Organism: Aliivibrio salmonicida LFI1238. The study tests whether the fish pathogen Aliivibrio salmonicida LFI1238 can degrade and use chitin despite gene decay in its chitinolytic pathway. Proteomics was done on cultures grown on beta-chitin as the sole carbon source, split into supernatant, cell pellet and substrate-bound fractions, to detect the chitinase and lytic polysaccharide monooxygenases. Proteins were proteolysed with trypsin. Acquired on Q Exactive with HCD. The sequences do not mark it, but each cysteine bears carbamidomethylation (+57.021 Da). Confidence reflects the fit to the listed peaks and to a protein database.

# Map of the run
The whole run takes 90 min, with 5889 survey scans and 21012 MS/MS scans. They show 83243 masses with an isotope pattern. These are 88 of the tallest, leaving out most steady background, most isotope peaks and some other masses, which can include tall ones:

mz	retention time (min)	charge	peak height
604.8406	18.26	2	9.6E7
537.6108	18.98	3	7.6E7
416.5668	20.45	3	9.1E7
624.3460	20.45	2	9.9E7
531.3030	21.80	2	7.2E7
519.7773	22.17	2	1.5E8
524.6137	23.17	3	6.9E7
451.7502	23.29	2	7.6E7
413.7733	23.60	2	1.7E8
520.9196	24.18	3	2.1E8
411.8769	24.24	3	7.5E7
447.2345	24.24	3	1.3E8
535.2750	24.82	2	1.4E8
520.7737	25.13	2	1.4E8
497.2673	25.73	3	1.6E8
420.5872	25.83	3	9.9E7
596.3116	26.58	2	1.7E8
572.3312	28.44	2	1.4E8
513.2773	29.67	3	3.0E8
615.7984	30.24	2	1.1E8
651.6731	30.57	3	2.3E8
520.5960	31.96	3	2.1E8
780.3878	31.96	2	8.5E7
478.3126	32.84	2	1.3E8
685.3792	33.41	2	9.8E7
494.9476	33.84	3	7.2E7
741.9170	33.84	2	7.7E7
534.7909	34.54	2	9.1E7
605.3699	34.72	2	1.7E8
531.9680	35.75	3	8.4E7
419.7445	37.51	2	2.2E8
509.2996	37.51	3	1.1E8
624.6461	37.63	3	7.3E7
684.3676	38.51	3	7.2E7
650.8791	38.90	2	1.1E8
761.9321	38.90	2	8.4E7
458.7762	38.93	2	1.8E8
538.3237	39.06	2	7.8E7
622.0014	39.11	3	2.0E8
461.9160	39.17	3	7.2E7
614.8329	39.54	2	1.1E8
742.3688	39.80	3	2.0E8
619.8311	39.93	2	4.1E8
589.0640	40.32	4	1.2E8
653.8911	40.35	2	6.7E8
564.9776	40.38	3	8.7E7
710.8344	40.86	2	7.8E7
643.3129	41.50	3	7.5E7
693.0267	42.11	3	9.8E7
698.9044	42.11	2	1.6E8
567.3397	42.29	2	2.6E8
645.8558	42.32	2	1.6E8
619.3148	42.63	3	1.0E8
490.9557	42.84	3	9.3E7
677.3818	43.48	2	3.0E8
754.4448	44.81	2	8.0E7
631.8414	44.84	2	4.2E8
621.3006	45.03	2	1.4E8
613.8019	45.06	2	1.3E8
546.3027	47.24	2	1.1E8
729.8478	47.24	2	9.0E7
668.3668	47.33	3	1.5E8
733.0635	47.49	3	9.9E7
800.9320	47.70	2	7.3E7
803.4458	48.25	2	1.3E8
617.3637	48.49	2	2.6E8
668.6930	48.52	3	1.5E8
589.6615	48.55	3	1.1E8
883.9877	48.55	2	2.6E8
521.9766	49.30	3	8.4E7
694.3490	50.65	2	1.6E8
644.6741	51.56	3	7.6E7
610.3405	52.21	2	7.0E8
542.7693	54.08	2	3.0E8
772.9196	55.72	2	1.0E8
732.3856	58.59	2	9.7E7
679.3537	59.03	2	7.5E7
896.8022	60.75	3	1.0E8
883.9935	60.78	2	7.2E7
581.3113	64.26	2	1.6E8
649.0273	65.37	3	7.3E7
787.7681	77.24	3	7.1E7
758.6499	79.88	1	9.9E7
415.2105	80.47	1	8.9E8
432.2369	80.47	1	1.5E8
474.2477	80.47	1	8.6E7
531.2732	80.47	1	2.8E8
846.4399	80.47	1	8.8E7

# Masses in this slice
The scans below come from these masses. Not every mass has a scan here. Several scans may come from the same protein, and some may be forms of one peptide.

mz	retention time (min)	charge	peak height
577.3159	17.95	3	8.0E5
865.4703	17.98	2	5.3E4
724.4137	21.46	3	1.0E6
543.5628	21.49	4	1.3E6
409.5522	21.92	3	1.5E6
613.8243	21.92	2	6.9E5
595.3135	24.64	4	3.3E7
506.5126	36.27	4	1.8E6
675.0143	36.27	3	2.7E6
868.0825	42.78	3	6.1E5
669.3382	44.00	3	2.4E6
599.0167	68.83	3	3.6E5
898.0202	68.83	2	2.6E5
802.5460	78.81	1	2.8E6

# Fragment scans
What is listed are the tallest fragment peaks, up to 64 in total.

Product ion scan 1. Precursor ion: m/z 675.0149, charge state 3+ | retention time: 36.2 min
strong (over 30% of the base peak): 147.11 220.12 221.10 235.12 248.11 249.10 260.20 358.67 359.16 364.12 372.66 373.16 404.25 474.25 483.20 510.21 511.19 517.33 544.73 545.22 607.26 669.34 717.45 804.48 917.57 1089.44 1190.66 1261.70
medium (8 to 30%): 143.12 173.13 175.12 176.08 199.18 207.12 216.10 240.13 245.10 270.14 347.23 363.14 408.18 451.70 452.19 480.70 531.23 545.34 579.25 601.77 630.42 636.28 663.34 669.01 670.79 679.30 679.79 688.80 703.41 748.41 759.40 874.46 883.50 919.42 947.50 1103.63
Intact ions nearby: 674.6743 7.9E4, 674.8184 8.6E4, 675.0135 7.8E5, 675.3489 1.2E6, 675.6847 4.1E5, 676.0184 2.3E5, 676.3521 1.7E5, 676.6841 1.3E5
Assignments:
  147.11 y1+ +K
  260.20 y2+ +I
  347.23 y3+ +S
  404.25 y4+ +G
  517.33 y5+ +I
  630.42 y6+ +L
  717.45 y7+ +S
  804.48 y8+ +S
  917.57 y9+ +L
  1103.63 y11+ +GE
  1190.66 y12+ +S
  1261.70 y13+ +A
  748.41 y15++ +PH
  248.11 b2-H2O+
  249.10 b2-NH3+
  363.14 b3-H2O+
  364.12 b3-NH3+
  510.21 b4-H2O+
  511.19 b4-NH3+
  607.26 b5-H2O+
  372.66 b6-H2O++
  373.16 b6-NH3++
  408.18 b7-H2O++
  451.70 b8-H2O++
  452.19 b8-NH3++
  480.70 b9-NH3++
  1089.44 b10-NH3+
  544.73 b10-H2O++
  545.22 b10-NH3++
  601.77 b11-NH3++
  688.80 b13-NH3++
  669.01 p-H2O+++
  669.34 p-NH3+++
  207.12 PH-CO internal
  216.10 ASG internal
  235.12 PH internal
  579.25 PHASGE internal
Suggested sequence: QHDFPHASGELSSLIGSIK
Conf.: confident, 99%
Also possible: -
Source protein: Fructose-1,6-bisphosphatase class 1 (fbp, B6EPV3)

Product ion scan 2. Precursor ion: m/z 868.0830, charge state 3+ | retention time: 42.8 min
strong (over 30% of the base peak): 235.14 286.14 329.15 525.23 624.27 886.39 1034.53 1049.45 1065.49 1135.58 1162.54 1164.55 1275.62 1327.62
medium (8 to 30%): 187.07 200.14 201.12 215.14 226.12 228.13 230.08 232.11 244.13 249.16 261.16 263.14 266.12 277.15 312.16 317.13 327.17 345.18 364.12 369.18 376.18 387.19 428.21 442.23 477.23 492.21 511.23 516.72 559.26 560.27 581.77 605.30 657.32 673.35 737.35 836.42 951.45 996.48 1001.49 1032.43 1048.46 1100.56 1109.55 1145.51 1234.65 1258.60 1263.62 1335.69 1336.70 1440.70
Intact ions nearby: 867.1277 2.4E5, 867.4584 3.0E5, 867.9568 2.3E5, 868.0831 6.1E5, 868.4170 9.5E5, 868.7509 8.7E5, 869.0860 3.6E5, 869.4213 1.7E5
Assignments:
  261.16 y2+ +KN
  376.18 y3+ +D
  477.23 y4+ +T
  624.27 y5+ +M[Oxidation]
  737.35 y6+ +I
  369.18 y6++
  836.42 y7+ +V
  951.45 y8+ +D
  1065.49 y9+ +N
  1164.55 y10+ +V
  1327.62 y11+ +Y
  1440.70 y12+ +I
  187.07 b2+ +GE
  286.14 b3+ +V
  657.32 b6+ +NKE
  886.39 b8+ +DN
  1049.45 b9+ +Y
  525.23 b9++
  1162.54 b10+ +I
  581.77 b10++
  1275.62 b11+ +I
  244.13 y2-NH3+
  560.27 y5-CH4SO+
  673.35 y6-CH4SO+
  1001.49 y9-CH4SO+
  1048.46 y9-NH3+
  1100.56 y10-CH4SO+
  1263.62 y11-CH4SO+
  1032.43 b9-NH3+
  516.72 b9-NH3++
  1145.51 b10-NH3+
  1258.60 b11-NH3+
  230.08 DN internal
  235.14 YV-CO internal
  249.16 YI-CO internal
  263.14 YV internal
  277.15 YI internal
  327.17 TDK-H2O internal
  329.15 VND internal
  345.18 TDK internal
  364.12 M[Oxidation]TD internal
  428.21 VNDV internal
  442.23 NDVI internal
  492.21 YVND internal
Suggested sequence: GEVNKEDNYIIYVNDVIM[Oxidation]TDKN
Conf.: confident, 99%
Also possible: -
Source protein: Exported protein (VSAL_II0288, B6EQR4)
Looks chimeric with: GLDLTVTPAGGETFVTR, 2+, precursor 867.46. Ions: y10+ 1034.53, y11+ 1135.58, y12+ 1234.65, y13+ 1335.69

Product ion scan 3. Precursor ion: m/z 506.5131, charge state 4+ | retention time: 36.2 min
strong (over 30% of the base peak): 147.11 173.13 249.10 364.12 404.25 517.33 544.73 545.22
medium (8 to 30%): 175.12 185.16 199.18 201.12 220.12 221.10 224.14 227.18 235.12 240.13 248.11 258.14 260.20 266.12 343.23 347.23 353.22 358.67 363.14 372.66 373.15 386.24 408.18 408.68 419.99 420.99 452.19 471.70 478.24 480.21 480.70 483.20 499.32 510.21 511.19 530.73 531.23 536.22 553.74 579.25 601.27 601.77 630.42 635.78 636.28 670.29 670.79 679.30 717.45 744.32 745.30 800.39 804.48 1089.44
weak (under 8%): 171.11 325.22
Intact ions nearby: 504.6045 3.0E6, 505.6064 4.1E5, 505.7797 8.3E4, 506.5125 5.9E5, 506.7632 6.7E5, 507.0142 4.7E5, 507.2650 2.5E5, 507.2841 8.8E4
The same neutral mass as scan 1, at another charge and at about the same time. Recurring here: that scan's y1+, y2+, y3+, y4+, y5+, y6+, y7+ and y8+.
Assignments:
  147.11 y1+ +K
  260.20 y2+ +I
  347.23 y3+ +S
  404.25 y4+ +G
  517.33 y5+ +I
  630.42 y6+ +L
  717.45 y7+ +S
  804.48 y8+ +S
  266.12 b2+ +QH
  553.74 b10++
  386.24 y4-H2O+
  499.32 y5-H2O+
  248.11 b2-H2O+
  249.10 b2-NH3+
  363.14 b3-H2O+
  364.12 b3-NH3+
  510.21 b4-H2O+
  511.19 b4-NH3+
  744.32 b6-H2O+
  745.30 b6-NH3+
  372.66 b6-H2O++
  373.15 b6-NH3++
  408.18 b7-H2O++
  408.68 b7-NH3++
  452.19 b8-NH3++
  480.21 b9-H2O++
  480.70 b9-NH3++
  1089.44 b10-NH3+
  544.73 b10-H2O++
  545.22 b10-NH3++
  601.27 b11-H2O++
  601.77 b11-NH3++
  171.11 IG internal
  173.13 LS-CO internal
  199.18 LI-CO internal
  201.12 LS internal
  227.18 LI internal
  235.12 PH internal
  240.13 IGS-H2O internal
  258.14 IGS internal
  579.25 PHASGE internal
Suggested sequence: QHDFPHASGELSSLIGSIK
Conf.: confident, 99%
Also possible: -
Source protein: Fructose-1,6-bisphosphatase class 1 (fbp, B6EPV3)

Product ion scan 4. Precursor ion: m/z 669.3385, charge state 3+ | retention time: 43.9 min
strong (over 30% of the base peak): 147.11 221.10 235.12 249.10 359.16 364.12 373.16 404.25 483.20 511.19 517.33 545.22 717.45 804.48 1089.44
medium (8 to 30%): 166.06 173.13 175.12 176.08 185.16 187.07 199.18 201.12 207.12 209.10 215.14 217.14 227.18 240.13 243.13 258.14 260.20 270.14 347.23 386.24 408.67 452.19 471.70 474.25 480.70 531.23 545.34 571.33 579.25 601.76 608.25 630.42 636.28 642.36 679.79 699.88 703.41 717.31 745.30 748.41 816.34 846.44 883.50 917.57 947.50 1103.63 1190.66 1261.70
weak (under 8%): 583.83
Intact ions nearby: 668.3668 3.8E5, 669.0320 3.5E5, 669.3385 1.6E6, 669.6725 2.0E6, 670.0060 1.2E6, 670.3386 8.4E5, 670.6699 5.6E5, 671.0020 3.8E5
Relative to scan 1, this peptide measures about 17.03 Da lighter. Shared peaks include that scan's y6+, y7+, y8+, y9+, y11+, y12+, y13+ and y15++.
Assignments:
  147.11 y1+ +K
  260.20 y2+ +I
  347.23 y3+ +S
  404.25 y4+ +G
  517.33 y5+ +I
  630.42 y6+ +L
  717.45 y7+ +S
  804.48 y8+ +S
  917.57 y9+ +L
  1103.63 y11+ +GE
  1190.66 y12+ +S
  1261.70 y13+ +A
  699.88 y14++ +H
  748.41 y15++ +P
  249.10 b2+ +[Gln->pyro-Glu]-QH
  364.12 b3+ +D
  511.19 b4+ +F
  608.25 b5+ +P
  745.30 b6+ +H
  373.16 b6++
  816.34 b7+ +A
  408.67 b7++
  452.19 b8++ +S
  480.70 b9++ +G
  1089.44 b10+ +E
  545.22 b10++
  601.76 b11++ +L
  386.24 y4-H2O+
  471.70 b9-H2O++
  636.28 b12-H2O++
  679.79 b13-H2O++
  221.10 a2+
  483.20 a4+
  717.31 a6+
  173.13 LS-CO internal
  187.07 GE internal
  199.18 LI-CO internal
  201.12 LS internal
  207.12 PH-CO internal
  209.10 HA internal
  215.14 EL-CO internal
  227.18 LI internal
  235.12 PH internal
  240.13 IGS-H2O internal
  243.13 EL internal
  258.14 IGS internal
  579.25 PHASGE internal
Suggested sequence: [Gln->pyro-Glu]-QHDFPHASGELSSLIGSIK
Conf.: confident, 99%
Also possible: -
Source protein: Fructose-1,6-bisphosphatase class 1 (fbp, B6EPV3)

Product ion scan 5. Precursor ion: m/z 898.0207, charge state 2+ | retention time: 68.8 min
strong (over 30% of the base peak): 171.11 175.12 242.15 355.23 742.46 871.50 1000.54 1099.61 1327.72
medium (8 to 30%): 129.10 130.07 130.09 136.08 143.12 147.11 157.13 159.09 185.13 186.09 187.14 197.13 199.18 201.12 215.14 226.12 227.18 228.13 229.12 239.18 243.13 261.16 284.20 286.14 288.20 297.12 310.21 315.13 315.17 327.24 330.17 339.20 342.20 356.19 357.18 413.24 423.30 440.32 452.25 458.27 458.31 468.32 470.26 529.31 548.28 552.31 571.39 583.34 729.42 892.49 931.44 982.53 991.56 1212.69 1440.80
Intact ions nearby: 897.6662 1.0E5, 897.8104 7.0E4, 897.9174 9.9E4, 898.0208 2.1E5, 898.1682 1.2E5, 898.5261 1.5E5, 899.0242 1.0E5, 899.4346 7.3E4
Assignments:
  175.12 y1+ +R
  288.20 y2+ +I
  458.31 y4+ +GL
  571.39 y5+ +L
  742.46 y7+ +GN
  871.50 y8+ +E
  1000.54 y9+ +E
  1099.61 y10+ +V
  1212.69 y11+ +L
  1327.72 y12+ +D
  1440.80 y13+ +L
  171.11 b2+ +GL
  242.15 b3+ +A
  355.23 b4+ +L
  468.32 b5+ +L
  583.34 b6+ +D
  982.53 y9-H2O+
  143.12 a2+
  327.24 a4+
  440.32 a5+
  157.13 LA-CO internal
  185.13 LA internal
  199.18 LL-CO internal
  201.12 LD-CO internal
  227.18 LL internal
  228.13 NL internal
  229.12 LD internal
  284.20 LGL internal
  342.20 LLD internal
  413.24 ALLD internal
Suggested sequence: GLALLDLVEEGNLGLIR
Conf.: confident, 99%
Also possible: -
Source protein: RNA polymerase sigma factor RpoS (rpoS, B6EKL0)

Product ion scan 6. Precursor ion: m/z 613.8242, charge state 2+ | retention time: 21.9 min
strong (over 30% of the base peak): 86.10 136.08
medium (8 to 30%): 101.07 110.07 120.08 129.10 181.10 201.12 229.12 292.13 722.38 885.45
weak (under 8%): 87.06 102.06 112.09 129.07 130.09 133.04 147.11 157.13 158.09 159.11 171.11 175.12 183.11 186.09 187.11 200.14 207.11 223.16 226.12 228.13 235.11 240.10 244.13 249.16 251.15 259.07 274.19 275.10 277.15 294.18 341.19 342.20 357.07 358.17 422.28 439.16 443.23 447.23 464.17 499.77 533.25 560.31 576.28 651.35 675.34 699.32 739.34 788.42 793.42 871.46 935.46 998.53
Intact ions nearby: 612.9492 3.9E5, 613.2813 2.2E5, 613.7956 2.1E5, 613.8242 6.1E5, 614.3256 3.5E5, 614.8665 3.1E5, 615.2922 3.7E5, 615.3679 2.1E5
Assignments:
  147.11 y1+ +K
  294.18 y2+ +F
  422.28 y3+ +K
  651.35 y5+ +ND
  722.38 y6+ +A
  885.45 y7+ +Y
  443.23 y7++
  998.53 y8+ +I
  499.77 y8++
  229.12 b2+ +LD
  342.20 b3+ +I
  129.10 y1-H2O+
  130.09 y1-NH3+
  277.15 y2-NH3+
  201.12 a2+
  158.09 AN-CO internal
  186.09 AN internal
  207.11 YA-CO internal
  235.11 YA internal
  244.13 DK internal
  358.17 NDK internal
  464.17 YAND internal
  86.10 immonium L/I
  87.06 immonium N
  120.08 immonium F
  136.08 immonium Y
Suggested sequence: LDIYANDKFK
Conf.: confident, 99%
Also possible: -
Source protein: Fructose-1,6-bisphosphatase class 1 (fbp, B6EPV3)

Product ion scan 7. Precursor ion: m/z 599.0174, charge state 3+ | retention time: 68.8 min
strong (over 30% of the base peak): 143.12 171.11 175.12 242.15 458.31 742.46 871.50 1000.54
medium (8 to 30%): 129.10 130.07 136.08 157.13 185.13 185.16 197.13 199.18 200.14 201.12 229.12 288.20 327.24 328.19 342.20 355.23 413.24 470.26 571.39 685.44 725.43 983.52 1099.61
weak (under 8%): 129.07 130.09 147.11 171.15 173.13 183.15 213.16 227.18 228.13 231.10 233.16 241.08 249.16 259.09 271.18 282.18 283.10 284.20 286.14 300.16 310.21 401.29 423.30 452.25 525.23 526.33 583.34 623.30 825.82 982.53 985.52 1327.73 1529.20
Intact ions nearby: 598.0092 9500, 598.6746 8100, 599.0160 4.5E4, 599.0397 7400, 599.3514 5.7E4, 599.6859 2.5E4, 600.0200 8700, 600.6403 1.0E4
The same neutral mass as scan 5, in a different charge state and at about the same time. The peaks in common include scan 5's y1+, y2+, y4+, y5+, y7+, y8+, y9+ and y10+.
Assignments:
  175.12 y1+ +R
  288.20 y2+ +I
  401.29 y3+ +L
  458.31 y4+ +G
  571.39 y5+ +L
  685.44 y6+ +N
  742.46 y7+ +G
  871.50 y8+ +E
  1000.54 y9+ +E
  1099.61 y10+ +V
  171.11 b2+ +GL
  242.15 b3+ +A
  355.23 b4+ +L
  583.34 b6+ +LD
  271.18 y2-NH3+
  725.43 y7-NH3+
  982.53 y9-H2O+
  983.52 y9-NH3+
  143.12 a2+
  327.24 a4+
  157.13 LA-CO internal
  185.13 LA internal
  185.16 LV-CO internal
  199.18 LL-CO internal
  200.14 NL-CO internal
  201.12 LD-CO internal
  213.16 LV internal
  227.18 LL internal
  228.13 NL internal
  229.12 LD internal
  231.10 EE-CO internal
  241.08 EE-H2O internal
  259.09 EE internal
  284.20 LGL internal
  328.19 DLV internal
  342.20 LLD internal
  413.24 ALLD internal
Suggested sequence: GLALLDLVEEGNLGLIR
Conf.: confident, 98%
Also possible: -
Source protein: RNA polymerase sigma factor RpoS (rpoS, B6EKL0)

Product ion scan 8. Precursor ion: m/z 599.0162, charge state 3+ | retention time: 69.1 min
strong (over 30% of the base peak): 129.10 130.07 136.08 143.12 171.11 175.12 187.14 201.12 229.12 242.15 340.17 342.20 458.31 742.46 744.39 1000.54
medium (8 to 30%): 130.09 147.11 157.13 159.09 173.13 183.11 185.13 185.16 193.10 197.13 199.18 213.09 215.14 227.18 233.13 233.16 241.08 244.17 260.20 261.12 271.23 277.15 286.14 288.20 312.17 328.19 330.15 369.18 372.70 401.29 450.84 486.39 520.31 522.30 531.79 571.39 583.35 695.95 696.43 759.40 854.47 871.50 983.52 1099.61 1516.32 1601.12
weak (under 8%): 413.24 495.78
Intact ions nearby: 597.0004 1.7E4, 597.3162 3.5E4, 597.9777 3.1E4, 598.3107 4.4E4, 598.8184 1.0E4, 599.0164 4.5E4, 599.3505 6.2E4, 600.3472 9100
The same neutral mass as scan 5, at another charge and at about the same time. The peaks in common include that scan's y1+, y2+, y4+, y5+, y7+, y8+, y9+ and y10+.
Assignments:
  175.12 y1+ +R
  288.20 y2+ +I
  401.29 y3+ +L
  458.31 y4+ +G
  571.39 y5+ +L
  742.46 y7+ +GN
  871.50 y8+ +E
  1000.54 y9+ +E
  1099.61 y10+ +V
  171.11 b2+ +GL
  242.15 b3+ +A
  583.35 b6+ +LLD
  696.43 b7+ +L
  854.47 y8-NH3+
  983.52 y9-NH3+
  143.12 a2+
  328.19 DLV internal
  342.20 LLD internal
  413.24 ALLD internal
Suggested sequence: GLALLDLVEEGNLGLIR
Conf.: confident, 99%
Also possible: -
Source protein: RNA polymerase sigma factor RpoS (rpoS, B6EKL0)

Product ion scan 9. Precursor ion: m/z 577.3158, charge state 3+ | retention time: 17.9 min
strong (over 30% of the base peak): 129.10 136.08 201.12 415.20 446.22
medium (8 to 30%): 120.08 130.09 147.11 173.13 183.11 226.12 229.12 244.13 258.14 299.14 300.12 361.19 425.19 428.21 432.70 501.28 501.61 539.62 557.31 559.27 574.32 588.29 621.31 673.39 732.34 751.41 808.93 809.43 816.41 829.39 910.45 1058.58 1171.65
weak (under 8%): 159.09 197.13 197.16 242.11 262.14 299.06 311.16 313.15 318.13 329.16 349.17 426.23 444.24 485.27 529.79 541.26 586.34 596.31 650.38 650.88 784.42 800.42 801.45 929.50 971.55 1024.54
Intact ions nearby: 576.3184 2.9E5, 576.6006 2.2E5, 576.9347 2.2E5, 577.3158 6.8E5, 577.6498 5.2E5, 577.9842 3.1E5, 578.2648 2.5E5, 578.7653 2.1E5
Assignments:
  147.11 y1+ +K
  262.14 y2+ +D
  349.17 y3+ +S
  446.22 y4+ +P
  574.32 y5+ +K
  673.39 y6+ +V
  801.45 y7+ +Q
  971.55 y9+ +GL
  1058.58 y10+ +S
  529.79 y10++
  586.34 y11++ +L
  650.38 y12++ +K
  751.41 y14++ +SD
  501.28 y14+++
  808.93 y15++ +D
  539.62 y15+++
  229.12 b2+ +ID
  559.27 b5+ +SDK
  816.41 b8+ +LSG
  929.50 b9+ +L
  129.10 y1-H2O+
  130.09 y1-NH3+
  244.13 y2-H2O+
  428.21 y4-H2O+
  784.42 y7-NH3+
  800.42 y15-NH3++
  541.26 b5-H2O+
  201.12 a2+
  258.14 LSG internal
  300.12 PSD internal
  444.24 SDKL internal
  501.61 y14+++ M+1
  650.88 y12++ M+1
  809.43 y15++ M+1
Suggested sequence: IDSDKLSGLQVKPSDK
Conf.: confident, 99%
Also possible: -
Source protein: Exported protein (VSAL_II0288, B6EQR4)

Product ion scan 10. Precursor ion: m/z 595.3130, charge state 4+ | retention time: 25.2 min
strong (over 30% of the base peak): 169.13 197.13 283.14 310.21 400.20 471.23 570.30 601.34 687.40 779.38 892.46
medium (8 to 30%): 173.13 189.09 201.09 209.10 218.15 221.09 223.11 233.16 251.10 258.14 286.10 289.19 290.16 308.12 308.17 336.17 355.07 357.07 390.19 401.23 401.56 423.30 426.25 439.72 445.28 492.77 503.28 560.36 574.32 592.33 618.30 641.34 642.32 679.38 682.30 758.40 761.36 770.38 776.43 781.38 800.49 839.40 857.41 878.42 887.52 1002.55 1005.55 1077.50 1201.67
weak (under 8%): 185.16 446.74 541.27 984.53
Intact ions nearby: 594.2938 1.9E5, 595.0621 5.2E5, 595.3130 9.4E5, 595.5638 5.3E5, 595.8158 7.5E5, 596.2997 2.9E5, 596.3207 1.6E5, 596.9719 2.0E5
Assignments: none made
Suggested sequence: unidentified
A peptide near this m/z would explain some peaks: YVHAVAESYGVPVILHTDHAAK, 4+, precursor 595.06. Ions: y2+ 218.15, y3+ 289.19, b3+ 400.20, y4+ 426.25, b4+ 471.23, y5+ 541.27, b5+ 570.30, b6+ 641.34, y6+ 642.32, b7+ 770.38, y7+ 779.38, b8+ 857.41, y8+ 892.46, y9+ 1005.55, b10+ 1077.50, y11+ 1201.67

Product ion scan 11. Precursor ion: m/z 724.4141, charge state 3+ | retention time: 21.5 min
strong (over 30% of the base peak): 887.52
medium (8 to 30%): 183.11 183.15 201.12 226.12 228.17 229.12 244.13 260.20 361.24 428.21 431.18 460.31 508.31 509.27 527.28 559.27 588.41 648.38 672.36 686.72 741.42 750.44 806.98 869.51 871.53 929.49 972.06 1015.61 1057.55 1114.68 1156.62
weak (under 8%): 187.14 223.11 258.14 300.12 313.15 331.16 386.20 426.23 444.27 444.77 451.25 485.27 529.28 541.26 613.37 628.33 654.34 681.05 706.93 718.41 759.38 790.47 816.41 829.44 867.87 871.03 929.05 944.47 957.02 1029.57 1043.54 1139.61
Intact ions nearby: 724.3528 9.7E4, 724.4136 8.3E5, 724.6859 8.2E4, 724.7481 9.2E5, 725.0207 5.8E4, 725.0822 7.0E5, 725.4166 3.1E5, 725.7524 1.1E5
Relative to scan 9, the neutral mass is about 441.29 Da heavier. The peaks in common include scan 9's b2+, b5+, b8+ and b9+. Moved by the same mass: scan 9's y1+ to 588.41 (y5+ here), y3+ to 790.47 (y7+ here), y4+ to 887.52 (y8+ here), y5+ to 1015.61 (y9+ here), y6+ to 1114.68 (y10+ here).
Assignments:
  260.20 y2+ +IK
  361.24 y3+ +T
  460.31 y4+ +V
  588.41 y5+ +K
  790.47 y7+ +SD
  887.52 y8+ +P
  1015.61 y9+ +K
  508.31 y9++
  1114.68 y10+ +V
  706.93 y13++ +GLQ
  750.44 y14++ +S
  806.98 y15++ +L
  871.03 y16++ +K
  972.06 y18++ +SD
  648.38 y18+++
  1029.57 y19++ +D
  686.72 y19+++
  229.12 b2+ +ID
  431.18 b4+ +SD
  559.27 b5+ +K
  672.36 b6+ +L
  816.41 b8+ +SG
  929.49 b9+ +L
  1057.55 b10+ +Q
  529.28 b10++
  1156.62 b11+ +V
  869.51 y8-H2O+
  613.37 y11-NH3++
  541.26 b5-H2O+
  654.34 b6-H2O+
  201.12 a2+
  718.41 p-H2O+++
  228.17 VK internal
  244.13 DK internal
  258.14 LSG internal
  300.12 PSD internal
  313.15 SDK-H2O internal
  331.16 SDK internal
  386.20 SGLQ internal
  428.21 KPSD internal
  527.28 PSDKV internal
  628.33 PSDKVT internal
  871.53 y16++ M+1
Suggested sequence: IDSDKLSGLQVKPSDKVTIK
Conf.: confident, 99%
Also possible: -
Source protein: Exported protein (VSAL_II0288, B6EQR4)

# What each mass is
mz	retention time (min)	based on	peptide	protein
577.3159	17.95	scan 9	IDSDKLSGLQVKPSDK	Exported protein (B6EQR4)
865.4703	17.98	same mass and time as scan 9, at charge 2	IDSDKLSGLQVKPSDK	Exported protein (B6EQR4)
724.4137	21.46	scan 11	IDSDKLSGLQVKPSDKVTIK	Exported protein (B6EQR4)
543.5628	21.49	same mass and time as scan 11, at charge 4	IDSDKLSGLQVKPSDKVTIK	Exported protein (B6EQR4)
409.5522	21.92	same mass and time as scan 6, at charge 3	LDIYANDKFK	fbp
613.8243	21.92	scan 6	LDIYANDKFK	fbp
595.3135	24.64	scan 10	unknown	-
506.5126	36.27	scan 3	QHDFPHASGELSSLIGSIK	fbp
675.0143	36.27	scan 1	QHDFPHASGELSSLIGSIK	fbp
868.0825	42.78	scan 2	GEVNKEDNYIIYVNDVIM[Oxidation]TDKN	Exported protein (B6EQR4)
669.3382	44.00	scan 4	[Gln->pyro-Glu]-QHDFPHASGELSSLIGSIK	fbp
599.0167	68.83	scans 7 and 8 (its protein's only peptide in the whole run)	GLALLDLVEEGNLGLIR	rpoS (rests on one peptide)
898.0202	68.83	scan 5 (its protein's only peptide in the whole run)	GLALLDLVEEGNLGLIR	rpoS (rests on one peptide)
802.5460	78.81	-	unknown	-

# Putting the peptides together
- Scans 1, 3, 4 and 6: 2 peptides of Fructose-1,6-bisphosphatase class 1 (fbp, B6EPV3). These scans cover residues 15-33 and 68-77 of its 336 residues.
- Scans 2, 9 and 11: 3 peptides of Exported protein (VSAL_II0288, B6EQR4). These scans cover residues 85-126 of its 126 residues.